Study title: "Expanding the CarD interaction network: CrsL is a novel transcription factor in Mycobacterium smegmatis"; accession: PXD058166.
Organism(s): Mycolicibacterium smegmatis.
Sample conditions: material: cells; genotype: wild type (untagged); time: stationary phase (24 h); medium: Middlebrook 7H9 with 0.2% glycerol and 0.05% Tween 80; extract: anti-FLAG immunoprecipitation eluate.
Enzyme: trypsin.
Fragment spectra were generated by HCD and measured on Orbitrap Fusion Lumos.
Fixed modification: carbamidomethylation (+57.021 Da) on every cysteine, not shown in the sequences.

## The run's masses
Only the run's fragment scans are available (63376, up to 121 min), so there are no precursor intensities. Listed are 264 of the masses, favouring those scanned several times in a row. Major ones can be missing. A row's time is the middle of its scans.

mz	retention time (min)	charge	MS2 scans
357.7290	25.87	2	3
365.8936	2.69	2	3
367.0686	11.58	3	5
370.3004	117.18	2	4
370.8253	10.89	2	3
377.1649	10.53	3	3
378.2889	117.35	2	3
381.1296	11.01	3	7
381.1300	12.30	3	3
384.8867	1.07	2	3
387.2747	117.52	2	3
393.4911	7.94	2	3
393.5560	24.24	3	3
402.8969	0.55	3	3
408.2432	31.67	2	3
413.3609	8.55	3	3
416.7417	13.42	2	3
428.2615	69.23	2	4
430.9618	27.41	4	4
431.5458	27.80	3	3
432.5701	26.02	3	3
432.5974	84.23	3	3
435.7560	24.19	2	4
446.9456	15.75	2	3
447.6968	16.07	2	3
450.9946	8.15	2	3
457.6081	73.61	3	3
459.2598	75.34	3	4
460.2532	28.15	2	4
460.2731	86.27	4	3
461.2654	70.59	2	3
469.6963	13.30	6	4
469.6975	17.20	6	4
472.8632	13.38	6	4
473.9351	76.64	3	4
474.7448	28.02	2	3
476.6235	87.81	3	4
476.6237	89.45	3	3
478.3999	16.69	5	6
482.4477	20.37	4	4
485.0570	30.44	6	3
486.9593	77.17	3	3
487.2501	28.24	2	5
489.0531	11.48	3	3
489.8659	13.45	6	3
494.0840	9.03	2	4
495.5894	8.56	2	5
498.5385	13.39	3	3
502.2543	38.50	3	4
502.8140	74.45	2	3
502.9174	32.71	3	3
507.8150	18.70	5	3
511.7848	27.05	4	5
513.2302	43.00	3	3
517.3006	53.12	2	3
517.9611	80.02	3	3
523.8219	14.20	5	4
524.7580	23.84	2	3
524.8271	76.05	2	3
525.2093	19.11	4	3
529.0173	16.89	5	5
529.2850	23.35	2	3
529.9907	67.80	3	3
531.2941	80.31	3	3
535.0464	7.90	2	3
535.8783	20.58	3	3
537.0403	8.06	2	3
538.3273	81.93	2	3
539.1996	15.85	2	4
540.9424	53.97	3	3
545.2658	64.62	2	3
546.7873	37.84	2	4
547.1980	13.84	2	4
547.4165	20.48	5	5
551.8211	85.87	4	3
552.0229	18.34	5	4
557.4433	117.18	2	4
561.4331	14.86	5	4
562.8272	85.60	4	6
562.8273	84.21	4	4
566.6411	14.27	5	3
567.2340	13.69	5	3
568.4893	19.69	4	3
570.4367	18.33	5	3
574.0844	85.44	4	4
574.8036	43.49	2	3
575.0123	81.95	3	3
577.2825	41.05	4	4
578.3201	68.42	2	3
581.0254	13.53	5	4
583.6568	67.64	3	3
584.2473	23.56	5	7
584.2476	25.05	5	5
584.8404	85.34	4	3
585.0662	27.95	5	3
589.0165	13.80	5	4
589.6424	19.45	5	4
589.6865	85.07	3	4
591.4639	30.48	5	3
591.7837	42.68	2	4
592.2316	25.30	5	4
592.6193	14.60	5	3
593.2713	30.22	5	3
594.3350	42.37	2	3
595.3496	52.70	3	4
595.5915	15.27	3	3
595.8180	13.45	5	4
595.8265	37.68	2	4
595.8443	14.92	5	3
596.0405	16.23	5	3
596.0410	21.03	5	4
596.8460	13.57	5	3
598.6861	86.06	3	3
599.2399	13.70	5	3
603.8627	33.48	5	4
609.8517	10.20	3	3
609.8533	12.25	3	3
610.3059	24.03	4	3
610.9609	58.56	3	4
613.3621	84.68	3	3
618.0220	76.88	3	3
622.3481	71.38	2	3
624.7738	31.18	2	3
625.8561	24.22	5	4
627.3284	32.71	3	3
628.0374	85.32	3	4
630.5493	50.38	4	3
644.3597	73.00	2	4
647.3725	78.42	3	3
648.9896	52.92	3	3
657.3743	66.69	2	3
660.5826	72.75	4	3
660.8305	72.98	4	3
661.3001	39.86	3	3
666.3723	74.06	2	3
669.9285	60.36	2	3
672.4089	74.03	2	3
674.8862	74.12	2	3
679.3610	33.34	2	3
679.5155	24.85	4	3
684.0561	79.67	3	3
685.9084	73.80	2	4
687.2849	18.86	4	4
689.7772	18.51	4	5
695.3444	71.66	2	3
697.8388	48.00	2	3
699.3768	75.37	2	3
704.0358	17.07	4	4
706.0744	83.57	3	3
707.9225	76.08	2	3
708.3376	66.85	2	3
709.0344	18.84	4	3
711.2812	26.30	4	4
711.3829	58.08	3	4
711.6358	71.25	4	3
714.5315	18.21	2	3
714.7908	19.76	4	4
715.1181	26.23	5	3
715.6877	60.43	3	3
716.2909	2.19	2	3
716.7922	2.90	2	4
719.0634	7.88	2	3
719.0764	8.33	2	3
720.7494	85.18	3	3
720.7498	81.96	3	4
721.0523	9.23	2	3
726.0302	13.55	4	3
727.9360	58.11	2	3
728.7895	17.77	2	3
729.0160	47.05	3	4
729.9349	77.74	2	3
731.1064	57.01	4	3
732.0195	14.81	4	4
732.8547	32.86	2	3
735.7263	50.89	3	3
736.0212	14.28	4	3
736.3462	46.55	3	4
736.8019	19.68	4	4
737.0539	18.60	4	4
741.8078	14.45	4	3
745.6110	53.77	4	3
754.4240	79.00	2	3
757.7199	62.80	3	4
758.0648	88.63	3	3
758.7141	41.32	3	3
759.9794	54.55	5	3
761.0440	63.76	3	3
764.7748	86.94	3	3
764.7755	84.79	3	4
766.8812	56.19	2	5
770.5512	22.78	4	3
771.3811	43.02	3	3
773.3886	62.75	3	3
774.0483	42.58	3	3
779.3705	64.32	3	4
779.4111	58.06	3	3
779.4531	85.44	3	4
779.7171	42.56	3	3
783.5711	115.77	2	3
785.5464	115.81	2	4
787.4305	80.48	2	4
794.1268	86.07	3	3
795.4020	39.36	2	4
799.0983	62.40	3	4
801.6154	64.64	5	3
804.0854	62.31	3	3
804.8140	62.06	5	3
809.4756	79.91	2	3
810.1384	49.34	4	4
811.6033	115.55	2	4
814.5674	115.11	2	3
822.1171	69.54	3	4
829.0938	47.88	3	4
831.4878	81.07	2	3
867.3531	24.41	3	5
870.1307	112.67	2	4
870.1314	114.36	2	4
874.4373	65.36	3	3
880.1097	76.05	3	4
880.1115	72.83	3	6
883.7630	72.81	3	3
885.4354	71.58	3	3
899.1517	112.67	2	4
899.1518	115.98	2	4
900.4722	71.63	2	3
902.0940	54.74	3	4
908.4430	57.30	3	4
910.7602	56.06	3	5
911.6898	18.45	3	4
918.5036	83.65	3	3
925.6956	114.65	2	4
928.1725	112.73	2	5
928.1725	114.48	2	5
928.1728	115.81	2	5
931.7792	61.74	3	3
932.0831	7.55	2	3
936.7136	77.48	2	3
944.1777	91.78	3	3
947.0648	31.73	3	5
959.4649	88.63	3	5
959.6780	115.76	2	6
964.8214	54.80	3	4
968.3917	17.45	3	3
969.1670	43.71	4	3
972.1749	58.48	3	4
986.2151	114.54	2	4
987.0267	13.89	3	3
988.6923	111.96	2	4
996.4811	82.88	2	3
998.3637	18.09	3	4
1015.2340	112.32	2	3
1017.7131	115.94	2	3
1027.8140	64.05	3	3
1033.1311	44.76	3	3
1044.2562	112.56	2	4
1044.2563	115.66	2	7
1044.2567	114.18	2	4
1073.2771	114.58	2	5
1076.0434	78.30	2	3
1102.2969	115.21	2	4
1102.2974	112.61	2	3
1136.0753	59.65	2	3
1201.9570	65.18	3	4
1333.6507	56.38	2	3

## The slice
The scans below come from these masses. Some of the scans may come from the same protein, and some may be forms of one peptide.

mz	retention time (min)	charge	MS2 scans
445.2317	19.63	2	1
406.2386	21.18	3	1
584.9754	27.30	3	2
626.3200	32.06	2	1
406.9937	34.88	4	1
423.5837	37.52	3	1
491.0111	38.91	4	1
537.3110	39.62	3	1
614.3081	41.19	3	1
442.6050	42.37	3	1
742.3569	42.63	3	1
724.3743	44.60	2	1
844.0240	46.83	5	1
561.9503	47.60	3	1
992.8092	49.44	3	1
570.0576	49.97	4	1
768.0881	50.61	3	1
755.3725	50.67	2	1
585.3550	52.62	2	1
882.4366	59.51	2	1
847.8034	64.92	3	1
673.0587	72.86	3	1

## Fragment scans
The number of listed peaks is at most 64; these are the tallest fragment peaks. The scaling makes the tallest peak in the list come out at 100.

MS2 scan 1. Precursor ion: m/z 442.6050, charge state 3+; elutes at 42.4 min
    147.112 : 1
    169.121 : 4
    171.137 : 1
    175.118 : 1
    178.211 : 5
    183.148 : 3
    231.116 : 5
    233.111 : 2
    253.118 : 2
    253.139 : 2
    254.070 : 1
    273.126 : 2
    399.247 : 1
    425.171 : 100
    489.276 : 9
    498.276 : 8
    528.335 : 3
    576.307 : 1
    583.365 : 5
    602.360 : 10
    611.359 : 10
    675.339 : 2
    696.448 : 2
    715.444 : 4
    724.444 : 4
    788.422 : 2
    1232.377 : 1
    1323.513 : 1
Suggested sequence: RGGGVALLLSNIR
P(correct): 99%
Alternative assignments: none in contention
Source protein: Ribonucleoside-diphosphate reductase subunit alpha 1 (nrdE1, P0CG99)
Fragment ions: 175.12 [y(1)] | 253.14 [b(3)-H2O] | 489.28 [y(4)] | 498.28 [b(6)] | 528.34 [y(10) 2+] | 583.37 [a(7)] | 602.36 [y(5)] | 611.36 [b(7)] | 696.45 [a(8)] | 715.44 [y(6)] | 724.44 [b(8)]

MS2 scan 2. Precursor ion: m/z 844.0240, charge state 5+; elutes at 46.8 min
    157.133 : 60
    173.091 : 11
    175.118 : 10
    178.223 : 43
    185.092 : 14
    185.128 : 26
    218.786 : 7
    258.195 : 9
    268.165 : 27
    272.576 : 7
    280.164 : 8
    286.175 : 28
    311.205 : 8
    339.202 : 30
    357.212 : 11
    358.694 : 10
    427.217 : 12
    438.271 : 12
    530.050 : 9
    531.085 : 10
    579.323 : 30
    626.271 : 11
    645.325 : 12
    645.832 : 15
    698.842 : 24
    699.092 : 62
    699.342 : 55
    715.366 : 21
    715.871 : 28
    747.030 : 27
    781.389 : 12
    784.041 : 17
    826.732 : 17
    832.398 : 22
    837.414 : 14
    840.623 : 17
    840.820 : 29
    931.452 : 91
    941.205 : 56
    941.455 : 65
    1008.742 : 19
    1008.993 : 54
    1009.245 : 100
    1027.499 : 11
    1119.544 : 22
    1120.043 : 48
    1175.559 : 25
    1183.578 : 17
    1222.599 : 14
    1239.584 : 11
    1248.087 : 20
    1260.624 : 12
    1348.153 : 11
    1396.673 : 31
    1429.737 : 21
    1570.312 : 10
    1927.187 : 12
Suggested sequence: ALTAVSDQTHITSVPSIEQGNNDSHAIGLGQMNLHGYLAR
P(correct): 90%
Alternative assignments: none in contention
Source protein: Ribonucleoside-diphosphate reductase subunit alpha 1 (nrdE1, P0CG99)
Fragment ions: 157.13 [a(2)] | 175.12 [y(1)] | 185.13 [b(2)] | 268.17 [b(3)-H2O] | 286.18 [b(3)] | 339.20 [b(4)-H2O] | 357.21 [b(4)] | 358.69 [y(6) 2+] | 427.22 [internal PSIE] | 438.27 [b(5)-H2O] | 579.32 [y(5)] | 715.37 [y(13) 2+] | 715.87 [y(13) 2+ M+1] | 832.40 [y(23) 3+] | 840.62 [precursor-NH3 5+] | 840.82 [precursor-NH3 5+ M+1] | 931.45 [y(26) 3+] | 1119.54 [y(21) 2+] | 1120.04 [y(21) 2+ M+1] | 1183.58 [y(22) 2+] | 1239.58 [y(23)-NH3 2+] | 1248.09 [y(23) 2+] | 1348.15 [y(25) 2+] | 1396.67 [y(26) 2+] | 1429.74 [y(13)]

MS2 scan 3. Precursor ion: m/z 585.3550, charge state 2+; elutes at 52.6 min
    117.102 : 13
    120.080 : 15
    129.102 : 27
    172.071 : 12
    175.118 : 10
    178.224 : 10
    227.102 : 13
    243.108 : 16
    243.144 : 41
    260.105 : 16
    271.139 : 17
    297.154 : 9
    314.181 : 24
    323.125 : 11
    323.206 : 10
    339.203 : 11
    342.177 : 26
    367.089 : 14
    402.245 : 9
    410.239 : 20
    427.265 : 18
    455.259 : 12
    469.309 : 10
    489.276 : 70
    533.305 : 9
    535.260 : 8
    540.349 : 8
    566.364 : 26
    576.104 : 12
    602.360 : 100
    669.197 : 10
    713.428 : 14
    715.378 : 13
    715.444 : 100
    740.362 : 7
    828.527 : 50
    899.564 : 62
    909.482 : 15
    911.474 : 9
Relative to scan 1, this peptide measures about 156.10 Da lighter. The peaks in common include scan 1's y(1), y(4), y(5) and y(6). Shifted by that mass: scan 1's b(6) to 342.18 (b(5) here), b(7) to 455.26 (b(6) here).
Suggested sequence: GGGVALLLSNIR
P(correct): 99%
Alternative assignments: none in contention
Source protein: Ribonucleoside-diphosphate reductase subunit alpha 1 (nrdE1, P0CG99)
Fragment ions: 172.07 [b(3)] | 175.12 [y(1)] | 243.14 [a(4)] | 271.14 [b(4)] | 314.18 [a(5)] | 342.18 [b(5)] | 402.25 [y(3)] | 427.27 [a(6)] | 455.26 [b(6)] | 489.28 [y(4)] | 602.36 [y(5)] | 715.44 [y(6)] | 828.53 [y(7)] | 899.56 [y(8)]

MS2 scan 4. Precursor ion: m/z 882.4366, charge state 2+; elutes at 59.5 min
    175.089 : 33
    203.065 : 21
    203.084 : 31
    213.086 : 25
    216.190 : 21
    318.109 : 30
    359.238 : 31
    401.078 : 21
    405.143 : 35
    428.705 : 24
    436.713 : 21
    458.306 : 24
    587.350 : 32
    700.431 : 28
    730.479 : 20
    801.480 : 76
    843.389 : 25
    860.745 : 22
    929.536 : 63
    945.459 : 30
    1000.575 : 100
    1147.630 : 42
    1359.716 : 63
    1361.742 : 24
Suggested sequence: AMDSPDFAQTIEVAIR
P(correct): 99%
Alternative assignments: none in contention
Source protein: Ribonucleoside-diphosphate reductase subunit alpha 1 (nrdE1, P0CG99)
Fragment ions: 175.09 [a(2)] | 203.07 [internal DS] | 203.08 [b(2)] | 213.09 [internal PD] | 318.11 [b(3)] | 359.24 [y(3)] | 405.14 [b(4)] | 458.31 [y(4)] | 587.35 [y(5)] | 700.43 [y(6)] | 801.48 [y(7)] | 929.54 [y(8)] | 1000.58 [y(9)] | 1147.63 [y(10)] | 1359.72 [y(12)]

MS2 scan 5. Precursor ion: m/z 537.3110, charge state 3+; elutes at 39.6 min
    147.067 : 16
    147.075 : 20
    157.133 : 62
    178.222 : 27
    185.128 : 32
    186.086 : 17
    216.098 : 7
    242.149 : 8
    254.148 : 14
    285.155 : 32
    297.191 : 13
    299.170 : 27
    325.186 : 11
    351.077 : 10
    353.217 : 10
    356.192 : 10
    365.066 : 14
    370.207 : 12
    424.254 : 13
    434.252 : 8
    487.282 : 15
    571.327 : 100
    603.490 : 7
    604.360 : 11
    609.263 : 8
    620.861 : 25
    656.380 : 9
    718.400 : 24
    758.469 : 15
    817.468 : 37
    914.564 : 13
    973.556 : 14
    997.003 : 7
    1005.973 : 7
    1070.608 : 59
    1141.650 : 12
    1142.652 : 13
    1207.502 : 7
Suggested sequence: ALNAVAPGVVNAVMKR
P(correct): 99%
Alternative assignments: none in contention
Source protein: Short-chain dehydrogenase/reductase SDR (MSMEI_1041, I7G2Y6)
Fragment ions: 157.13 [a(2)] | 185.13 [b(2)] | 186.09 [internal NA] | 242.15 [internal AVA] | 254.15 [internal PGV] | 285.16 [internal NAV] | 299.17 [b(3)] | 325.19 [internal VAPG] | 353.22 [internal PGVV] | 356.19 [internal NAVA] | 370.21 [b(4)] | 434.25 [y(3)] | 487.28 [y(9) 2+] | 571.33 [y(11) 2+] | 604.36 [y(5)] | 620.86 [y(12) 2+] | 656.38 [y(13) 2+] | 718.40 [y(6)] | 817.47 [y(7)] | 973.56 [y(9)] | 1070.61 [y(10)] | 1141.65 [y(11)] | 1142.65 [y(11) M+1]

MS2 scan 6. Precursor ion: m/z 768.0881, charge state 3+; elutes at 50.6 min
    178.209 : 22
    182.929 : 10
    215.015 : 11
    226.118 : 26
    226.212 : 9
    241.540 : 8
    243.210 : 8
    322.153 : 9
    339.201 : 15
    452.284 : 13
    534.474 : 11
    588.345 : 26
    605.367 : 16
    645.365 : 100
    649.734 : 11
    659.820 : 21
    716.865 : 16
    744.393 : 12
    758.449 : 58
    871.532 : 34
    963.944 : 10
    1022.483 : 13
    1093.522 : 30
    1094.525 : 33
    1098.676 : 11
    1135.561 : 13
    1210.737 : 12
Suggested sequence: GESLVHDGAGVAPGALLIGGTVVGR
P(correct): 90%
Alternative assignments: none in contention
Source protein: Nucleotidyl transferase (mpg1, I7G505)
Fragment ions: 226.12 [internal APG] | 339.20 [internal PGAL] | 452.28 [internal PGALL] | 588.35 [y(6)] | 605.37 [y(13) 2+] | 645.37 [y(7)] | 659.82 [b(15) 2+] | 758.45 [y(8)] | 871.53 [y(9)] | 1022.48 [b(11)] | 1093.52 [b(12)] | 1094.53 [b(12) M+1]

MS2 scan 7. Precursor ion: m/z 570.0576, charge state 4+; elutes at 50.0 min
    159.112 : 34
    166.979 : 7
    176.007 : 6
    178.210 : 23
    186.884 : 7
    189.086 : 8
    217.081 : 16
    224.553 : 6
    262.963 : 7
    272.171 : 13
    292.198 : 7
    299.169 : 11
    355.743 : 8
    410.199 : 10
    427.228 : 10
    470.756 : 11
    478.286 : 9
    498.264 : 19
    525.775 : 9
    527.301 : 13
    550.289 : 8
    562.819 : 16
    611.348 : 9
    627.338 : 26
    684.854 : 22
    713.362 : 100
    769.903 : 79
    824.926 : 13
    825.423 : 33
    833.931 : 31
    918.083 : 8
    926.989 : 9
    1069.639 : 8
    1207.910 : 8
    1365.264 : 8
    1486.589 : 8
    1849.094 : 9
Suggested sequence: AAGLNALQLGDEAILHPDRFR
P(correct): 99%
Alternative assignments: none in contention
Source protein: Lysylphosphatidylglycerol biosynthesis bifunctional protein LysX (lysX, A0QYV1)
Fragment ions: 299.17 [internal LNA] | 410.20 [b(5)-NH3] | 427.23 [b(5)] | 470.76 [y(7) 2+] | 478.29 [y(3)] | 498.26 [b(6)] | 527.30 [y(8) 2+] | 562.82 [y(9) 2+] | 611.35 [b(7)] | 627.34 [y(10) 2+] | 684.85 [y(11) 2+] | 713.36 [y(12) 2+] | 769.90 [y(13) 2+] | 824.93 [y(14)-H2O 2+] | 825.42 [y(14)-NH3 2+] | 833.93 [y(14) 2+]

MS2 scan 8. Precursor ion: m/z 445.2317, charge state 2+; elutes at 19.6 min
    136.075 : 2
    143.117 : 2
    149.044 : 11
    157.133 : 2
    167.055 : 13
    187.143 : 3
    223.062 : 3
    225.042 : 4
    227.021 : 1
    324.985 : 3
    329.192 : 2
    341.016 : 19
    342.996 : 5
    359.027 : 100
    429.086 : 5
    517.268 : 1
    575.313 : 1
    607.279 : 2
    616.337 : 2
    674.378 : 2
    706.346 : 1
Suggested sequence: LCVGGVER
P(correct): 90%
Alternative assignments: none in contention
Source protein: Lysylphosphatidylglycerol biosynthesis bifunctional protein LysX (lysX, A0QYV1)
Fragment ions: 517.27 [y(5)] | 616.34 [y(6)]

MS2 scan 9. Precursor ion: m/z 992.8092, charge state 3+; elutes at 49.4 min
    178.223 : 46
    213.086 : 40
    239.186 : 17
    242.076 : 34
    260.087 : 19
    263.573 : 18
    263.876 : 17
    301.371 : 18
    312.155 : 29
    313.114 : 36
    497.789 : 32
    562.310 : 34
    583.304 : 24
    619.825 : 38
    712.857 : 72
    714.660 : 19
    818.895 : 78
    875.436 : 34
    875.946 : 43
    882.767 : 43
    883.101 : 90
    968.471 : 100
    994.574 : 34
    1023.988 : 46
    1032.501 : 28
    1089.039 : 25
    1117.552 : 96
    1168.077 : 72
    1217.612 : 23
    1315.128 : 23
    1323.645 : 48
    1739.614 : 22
Suggested sequence: DGSAPDVTGLQGELPDADDEPRLPEQVR
P(correct): 99%
Alternative assignments: none in contention
Source protein: Lysylphosphatidylglycerol biosynthesis bifunctional protein LysX (lysX, A0QYV1)
Fragment ions: 213.09 [internal PD] | 242.08 [b(3)-H2O] | 260.09 [b(3)] | 312.16 [internal PDV] | 313.11 [b(4)-H2O] | 497.79 [y(8) 2+] | 562.31 [y(9) 2+] | 583.30 [internal PDVTGL] | 619.83 [y(10) 2+] | 712.86 [y(12) 2+] | 818.90 [y(14) 2+] | 875.44 [y(15) 2+] | 968.47 [y(17) 2+] | 994.57 [y(8)] | 1023.99 [y(18)-NH3 2+] | 1032.50 [y(18) 2+] | 1089.04 [y(19) 2+] | 1117.55 [y(20) 2+] | 1168.08 [y(21) 2+] | 1217.61 [y(22) 2+] | 1315.13 [y(24)-NH3 2+] | 1323.65 [y(24) 2+]

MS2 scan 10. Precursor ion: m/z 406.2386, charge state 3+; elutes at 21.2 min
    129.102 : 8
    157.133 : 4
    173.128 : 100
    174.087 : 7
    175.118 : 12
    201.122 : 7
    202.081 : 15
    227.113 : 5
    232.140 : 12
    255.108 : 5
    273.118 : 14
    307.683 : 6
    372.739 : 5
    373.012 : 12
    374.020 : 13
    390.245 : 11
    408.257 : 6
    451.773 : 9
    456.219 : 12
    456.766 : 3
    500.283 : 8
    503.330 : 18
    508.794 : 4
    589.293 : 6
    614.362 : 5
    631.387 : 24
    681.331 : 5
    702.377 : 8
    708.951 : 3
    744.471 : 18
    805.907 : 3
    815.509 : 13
Suggested sequence: SINSALQLSKR
P(correct): 99%
Alternative assignments: none in contention
Source protein: Ribonucleoside-diphosphate reductase subunit alpha 1 (nrdE1, P0CG99)
Fragment ions: 173.13 [a(2)] | 174.09 [internal NS-CO] | 175.12 [y(1)] | 201.12 [b(2)] | 202.08 [internal NS] | 255.11 [internal NSA-H2O] | 273.12 [internal NSA] | 307.68 [y(5)-NH3 2+] | 372.74 [y(6) 2+] | 390.25 [y(3)] | 408.26 [y(7) 2+] | 451.77 [y(8) 2+] | 500.28 [y(9)-NH3 2+] | 503.33 [y(4)] | 508.79 [y(9) 2+] | 614.36 [y(5)-NH3] | 631.39 [y(5)] | 744.47 [y(6)] | 815.51 [y(7)]

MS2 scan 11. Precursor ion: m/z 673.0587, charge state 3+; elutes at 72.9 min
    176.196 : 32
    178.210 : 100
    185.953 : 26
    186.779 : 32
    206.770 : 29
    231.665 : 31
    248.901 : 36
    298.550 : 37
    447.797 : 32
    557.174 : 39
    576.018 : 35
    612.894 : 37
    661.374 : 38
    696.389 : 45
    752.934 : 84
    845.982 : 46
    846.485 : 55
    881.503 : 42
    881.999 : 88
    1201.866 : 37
Suggested sequence: VGVASVIAEGFLVLPFSRR
P(correct): 60%
Alternative assignments: none in contention
Source protein: Lysylphosphatidylglycerol biosynthesis bifunctional protein LysX (lysX, A0QYV1), if the peptide is right
Fragment ions: 696.39 [y(12) 2+] | 752.93 [y(13) 2+] | 845.98 [y(15) 2+] | 846.49 [y(15) 2+ M+1] | 881.50 [y(16) 2+]

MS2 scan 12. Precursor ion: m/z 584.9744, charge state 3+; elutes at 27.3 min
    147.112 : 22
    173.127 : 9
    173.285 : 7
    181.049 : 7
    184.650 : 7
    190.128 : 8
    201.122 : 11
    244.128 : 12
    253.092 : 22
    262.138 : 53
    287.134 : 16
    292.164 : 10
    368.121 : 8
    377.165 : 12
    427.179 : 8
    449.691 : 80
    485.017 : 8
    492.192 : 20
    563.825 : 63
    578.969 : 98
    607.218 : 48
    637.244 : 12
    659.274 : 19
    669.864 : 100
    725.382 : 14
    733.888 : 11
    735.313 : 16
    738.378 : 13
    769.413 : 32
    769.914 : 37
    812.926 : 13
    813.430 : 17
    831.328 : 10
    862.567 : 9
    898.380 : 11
Suggested sequence: QSAQPDGVGRRPIFPAG
P(correct): 90%
Alternative assignments: none in contention
Source protein: Short-chain dehydrogenase/reductase SDR (MSMEI_1041, I7G2Y6)
Fragment ions: 244.13 [y(3)] | 287.13 [b(3)] | 563.83 [y(11) 2+] | 578.97 [precursor-H2O 3+] | 669.86 [y(13) 2+] | 725.38 [y(14)-NH3 2+] | 733.89 [y(14) 2+] | 769.41 [y(15) 2+] | 769.91 [y(15) 2+ M+1] | 812.93 [y(16) 2+] | 813.43 [y(16) 2+ M+1]

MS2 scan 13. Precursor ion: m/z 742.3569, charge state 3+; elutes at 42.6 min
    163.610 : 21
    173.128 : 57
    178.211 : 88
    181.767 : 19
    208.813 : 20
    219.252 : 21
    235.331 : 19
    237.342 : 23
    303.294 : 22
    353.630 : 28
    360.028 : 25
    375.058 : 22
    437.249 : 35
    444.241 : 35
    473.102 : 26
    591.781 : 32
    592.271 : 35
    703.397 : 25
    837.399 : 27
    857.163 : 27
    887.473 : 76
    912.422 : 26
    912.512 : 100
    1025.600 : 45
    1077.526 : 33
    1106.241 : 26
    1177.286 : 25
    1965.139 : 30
Suggested sequence: unidentified

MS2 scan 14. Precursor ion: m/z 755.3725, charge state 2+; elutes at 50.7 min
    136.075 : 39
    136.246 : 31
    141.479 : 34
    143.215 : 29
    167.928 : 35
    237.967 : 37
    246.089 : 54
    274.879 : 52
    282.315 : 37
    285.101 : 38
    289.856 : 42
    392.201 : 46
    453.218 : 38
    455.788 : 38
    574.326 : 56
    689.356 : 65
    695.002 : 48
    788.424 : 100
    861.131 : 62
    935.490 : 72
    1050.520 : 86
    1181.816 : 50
Suggested sequence: MNTLDFVDQASLR
P(correct): 99%
Alternative assignments: none in contention
Source protein: Large ribosomal subunit protein bL19 (rplS, A0QV42)
Fragment ions: 246.09 [b(2)] | 574.33 [y(5)] | 689.36 [y(6)] | 788.42 [y(7)] | 935.49 [y(8)] | 1050.52 [y(9)]

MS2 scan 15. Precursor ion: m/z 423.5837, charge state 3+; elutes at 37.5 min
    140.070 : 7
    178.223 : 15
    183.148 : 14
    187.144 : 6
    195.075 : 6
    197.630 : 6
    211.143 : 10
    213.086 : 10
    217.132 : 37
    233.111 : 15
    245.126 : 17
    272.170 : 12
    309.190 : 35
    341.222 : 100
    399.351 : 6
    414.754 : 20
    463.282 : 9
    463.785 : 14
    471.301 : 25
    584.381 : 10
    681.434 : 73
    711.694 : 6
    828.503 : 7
Suggested sequence: ETLPFPLAKPR
P(correct): 99%
Alternative assignments: none in contention
Source protein: Lysylphosphatidylglycerol biosynthesis bifunctional protein LysX (lysX, A0QYV1)
Fragment ions: 183.15 [internal LP-CO] | 211.14 [internal LP] | 213.09 [b(2)-H2O] | 217.13 [internal PF-CO] | 245.13 [internal PF] | 272.17 [y(2)] | 309.19 [y(8) 3+] | 341.22 [y(6) 2+] | 414.75 [y(7) 2+] | 463.28 [y(8) 2+] | 471.30 [y(4)] | 584.38 [y(5)] | 681.43 [y(6)] | 828.50 [y(7)]

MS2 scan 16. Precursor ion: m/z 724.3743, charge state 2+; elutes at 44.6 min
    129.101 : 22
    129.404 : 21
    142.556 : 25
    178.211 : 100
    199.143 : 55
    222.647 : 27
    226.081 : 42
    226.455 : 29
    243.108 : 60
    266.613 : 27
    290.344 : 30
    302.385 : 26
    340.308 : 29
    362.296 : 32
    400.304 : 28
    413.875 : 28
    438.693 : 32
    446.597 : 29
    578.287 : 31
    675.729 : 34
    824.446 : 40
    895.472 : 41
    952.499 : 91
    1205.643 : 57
Suggested sequence: NQGPVGAVGFAAGFR
P(correct): 90%
Alternative assignments: none in contention
Source protein: Nuclear transport factor 2 (MSMEI_3597, I7FF11)
Fragment ions: 226.08 [b(2)-NH3] | 243.11 [b(2)] | 824.45 [y(8)] | 895.47 [y(9)] | 952.50 [y(10)] | 1205.64 [y(13)]

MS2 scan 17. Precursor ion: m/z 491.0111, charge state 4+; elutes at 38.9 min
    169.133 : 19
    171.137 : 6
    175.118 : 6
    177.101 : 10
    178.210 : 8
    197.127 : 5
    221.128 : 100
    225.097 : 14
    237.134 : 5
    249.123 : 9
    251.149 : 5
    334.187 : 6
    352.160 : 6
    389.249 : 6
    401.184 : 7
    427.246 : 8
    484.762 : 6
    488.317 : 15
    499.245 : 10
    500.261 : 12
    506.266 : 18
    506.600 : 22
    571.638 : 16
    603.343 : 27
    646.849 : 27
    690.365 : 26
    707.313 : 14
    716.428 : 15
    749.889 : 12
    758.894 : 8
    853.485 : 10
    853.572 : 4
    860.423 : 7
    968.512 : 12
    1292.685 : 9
Suggested sequence: TFPVHSPNIDHIDVLTR
P(correct): 99%
Alternative assignments: none in contention
Source protein: Large ribosomal subunit protein bL19 (rplS, A0QV42)
Fragment ions: 169.13 [internal PV-CO] | 175.12 [y(1)] | 197.13 [internal PV] | 221.13 [a(2)] | 225.10 [internal HS] | 237.13 [internal VH] | 249.12 [b(2)] | 251.15 [internal HI] | 334.19 [internal PVH] | 389.25 [y(3)] | 427.25 [y(7) 2+] | 484.76 [y(8) 2+] | 488.32 [y(4)] | 506.27 [y(13) 3+] | 506.60 [y(13) 3+ M+1] | 571.64 [y(15) 3+] | 603.34 [y(5)] | 646.85 [y(11) 2+] | 690.37 [y(12) 2+] | 716.43 [y(6)] | 749.89 [y(13)-H2O 2+] | 758.89 [y(13) 2+] | 853.49 [y(7)] | 968.51 [y(8)] | 1292.69 [y(11)]

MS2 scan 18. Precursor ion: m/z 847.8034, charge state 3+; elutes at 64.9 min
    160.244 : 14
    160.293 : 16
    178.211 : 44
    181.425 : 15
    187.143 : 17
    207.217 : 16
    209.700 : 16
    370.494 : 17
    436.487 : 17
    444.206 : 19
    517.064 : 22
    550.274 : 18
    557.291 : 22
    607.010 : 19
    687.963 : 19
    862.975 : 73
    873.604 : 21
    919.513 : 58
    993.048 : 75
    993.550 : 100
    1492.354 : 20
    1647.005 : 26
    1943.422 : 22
Suggested sequence: LTDNLFLASMRPPVTDQLIQLR
P(correct): 60%
Alternative assignments: none in contention
Source protein: Short-chain dehydrogenase/reductase SDR (MSMEI_1041, I7G2Y6), if the peptide is right
Fragment ions: 187.14 [a(2)] | 444.21 [b(4)] | 557.29 [b(5)] | 862.98 [y(15) 2+] | 919.51 [y(16) 2+] | 993.05 [y(17) 2+] | 993.55 [y(17) 2+ M+1]

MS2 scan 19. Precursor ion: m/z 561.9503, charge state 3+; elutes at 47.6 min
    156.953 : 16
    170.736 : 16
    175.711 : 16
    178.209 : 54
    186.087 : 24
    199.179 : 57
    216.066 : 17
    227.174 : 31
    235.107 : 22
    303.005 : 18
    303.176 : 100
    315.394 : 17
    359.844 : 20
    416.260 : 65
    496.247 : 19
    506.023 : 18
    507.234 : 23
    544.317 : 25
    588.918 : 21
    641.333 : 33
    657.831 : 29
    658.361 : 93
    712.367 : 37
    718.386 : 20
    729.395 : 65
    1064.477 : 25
Suggested sequence: LLEDSFSYANQLGAR
P(correct): 90%
Alternative assignments: none in contention
Source protein: Ribonucleoside-diphosphate reductase subunit alpha 1 (nrdE1, P0CG99)
Fragment ions: 186.09 [internal AN] | 199.18 [a(2)] | 227.17 [b(2)] | 235.11 [internal SF] | 303.18 [y(3)] | 416.26 [y(4)] | 544.32 [y(5)] | 641.33 [y(6)-NH3] | 658.36 [y(6)] | 712.37 [y(7)-NH3] | 729.40 [y(7)]

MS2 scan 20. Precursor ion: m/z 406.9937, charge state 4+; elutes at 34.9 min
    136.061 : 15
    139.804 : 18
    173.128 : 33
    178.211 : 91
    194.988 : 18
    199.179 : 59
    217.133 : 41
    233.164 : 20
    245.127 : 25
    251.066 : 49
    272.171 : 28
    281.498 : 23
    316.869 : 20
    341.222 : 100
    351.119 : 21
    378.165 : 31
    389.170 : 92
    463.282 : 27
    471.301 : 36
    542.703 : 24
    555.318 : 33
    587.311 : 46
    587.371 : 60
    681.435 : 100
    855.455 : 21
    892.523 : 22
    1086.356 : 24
Compared with scan 15, the neutral mass is about 356.22 Da heavier. The peaks in common include that scan's y(2), y(4), y(6), y(6) 2+ and y(8) 2+.
Suggested sequence: SIRETLPFPLAKPR
P(correct): 90%
Alternative assignments: none in contention
Source protein: Lysylphosphatidylglycerol biosynthesis bifunctional protein LysX (lysX, A0QYV1)
Fragment ions: 173.13 [a(2)] | 272.17 [y(2)] | 341.22 [y(6) 2+] | 463.28 [y(8) 2+] | 471.30 [y(4)] | 587.31 [b(5)] | 681.44 [y(6)]

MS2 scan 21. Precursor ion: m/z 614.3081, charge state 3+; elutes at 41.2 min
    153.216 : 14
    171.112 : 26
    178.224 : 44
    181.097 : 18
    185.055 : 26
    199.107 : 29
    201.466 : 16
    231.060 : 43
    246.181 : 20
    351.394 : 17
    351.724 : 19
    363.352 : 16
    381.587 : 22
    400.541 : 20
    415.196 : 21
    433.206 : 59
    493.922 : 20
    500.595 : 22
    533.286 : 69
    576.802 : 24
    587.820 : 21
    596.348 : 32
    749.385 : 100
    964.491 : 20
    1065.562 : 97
Suggested sequence: DDIPTFSPGDTVNVHVK
P(correct): 90%
Alternative assignments: none in contention
Source protein: Large ribosomal subunit protein bL19 (rplS, A0QV42)
Fragment ions: 171.11 [internal PT-CO] | 181.10 [internal PT-H2O] | 199.11 [internal PT] | 231.06 [b(2)] | 246.18 [y(2)] | 433.21 [internal PTFS] | 533.29 [y(10) 2+] | 576.80 [y(11) 2+] | 596.35 [y(5)] | 749.39 [y(14) 2+] | 1065.56 [y(10)]

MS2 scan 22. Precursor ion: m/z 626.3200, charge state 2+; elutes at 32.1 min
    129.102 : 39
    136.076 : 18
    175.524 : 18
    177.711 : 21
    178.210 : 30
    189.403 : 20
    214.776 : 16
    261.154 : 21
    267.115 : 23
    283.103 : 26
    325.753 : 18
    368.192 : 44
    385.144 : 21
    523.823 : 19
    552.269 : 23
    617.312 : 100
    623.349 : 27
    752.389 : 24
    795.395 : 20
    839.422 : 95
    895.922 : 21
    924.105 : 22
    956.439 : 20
Suggested sequence: QGGGISETFTVR
P(correct): 90%
Alternative assignments: none in contention
Source protein: Large ribosomal subunit protein bL19 (rplS, A0QV42)
Fragment ions: 283.10 [b(4)-NH3] | 368.19 [y(6)-NH3 2+] | 617.31 [precursor-H2O 2+] | 623.35 [y(5)] | 752.39 [y(6)] | 839.42 [y(7)]

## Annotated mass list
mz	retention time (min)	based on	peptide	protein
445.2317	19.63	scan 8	LCVGGVER	lysX
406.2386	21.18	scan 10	SINSALQLSKR	nrdE1
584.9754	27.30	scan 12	QSAQPDGVGRRPIFPAG	Short-chain dehydrogenase/reductase SDR (I7G2Y6)
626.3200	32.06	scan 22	QGGGISETFTVR	rplS
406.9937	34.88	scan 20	SIRETLPFPLAKPR	lysX
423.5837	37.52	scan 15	ETLPFPLAKPR	lysX
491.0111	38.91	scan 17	TFPVHSPNIDHIDVLTR	rplS
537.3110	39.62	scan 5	ALNAVAPGVVNAVMKR	Short-chain dehydrogenase/reductase SDR (I7G2Y6)
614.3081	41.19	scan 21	DDIPTFSPGDTVNVHVK	rplS
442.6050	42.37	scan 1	RGGGVALLLSNIR	nrdE1
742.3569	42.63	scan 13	unassigned	-
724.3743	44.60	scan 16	NQGPVGAVGFAAGFR	Nuclear transport factor 2 (I7FF11)
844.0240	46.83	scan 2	ALTAVSDQTHITSVPSIEQGNNDSHAIGLGQMNLHGYLAR	nrdE1
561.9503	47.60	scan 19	LLEDSFSYANQLGAR	nrdE1
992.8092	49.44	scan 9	DGSAPDVTGLQGELPDADDEPRLPEQVR	lysX
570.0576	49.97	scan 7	AAGLNALQLGDEAILHPDRFR	lysX
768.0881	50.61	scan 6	GESLVHDGAGVAPGALLIGGTVVGR	mpg1
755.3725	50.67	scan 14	MNTLDFVDQASLR	rplS
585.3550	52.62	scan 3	GGGVALLLSNIR	nrdE1
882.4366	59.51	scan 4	AMDSPDFAQTIEVAIR	nrdE1
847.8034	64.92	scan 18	LTDNLFLASMRPPVTDQLIQLR (uncertain)	Short-chain dehydrogenase/reductase SDR (I7G2Y6), if the peptide is right
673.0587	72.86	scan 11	VGVASVIAEGFLVLPFSRR (uncertain)	lysX, if the peptide is right

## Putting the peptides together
- Scans 1, 2, 3, 4, 10 and 19: 6 peptides of Ribonucleoside-diphosphate reductase subunit alpha 1 (nrdE1, P0CG99). These scans cover residues 201-223, 245-259 and 433-488 of its 722 residues.
- Scans 5 and 12: 2 peptides of Short-chain dehydrogenase/reductase SDR (MSMEI_1041, I7G2Y6). These scans cover residues 272-304 of its 304 residues. Scan 18 may belong here too.
- Scans 7, 8, 9, 15 and 20: 5 peptides of Lysylphosphatidylglycerol biosynthesis bifunctional protein LysX (lysX, A0QYV1). These scans cover residues 337-357, 598-625, 843-850 and 1093-1106 of its 1106 residues. Scan 11 may belong here too.
- Scans 14, 17, 21 and 22: 4 peptides of Large ribosomal subunit protein bL19 (rplS, A0QV42). These scans cover residues 1-30, 50-61 and 72-88 of its 113 residues.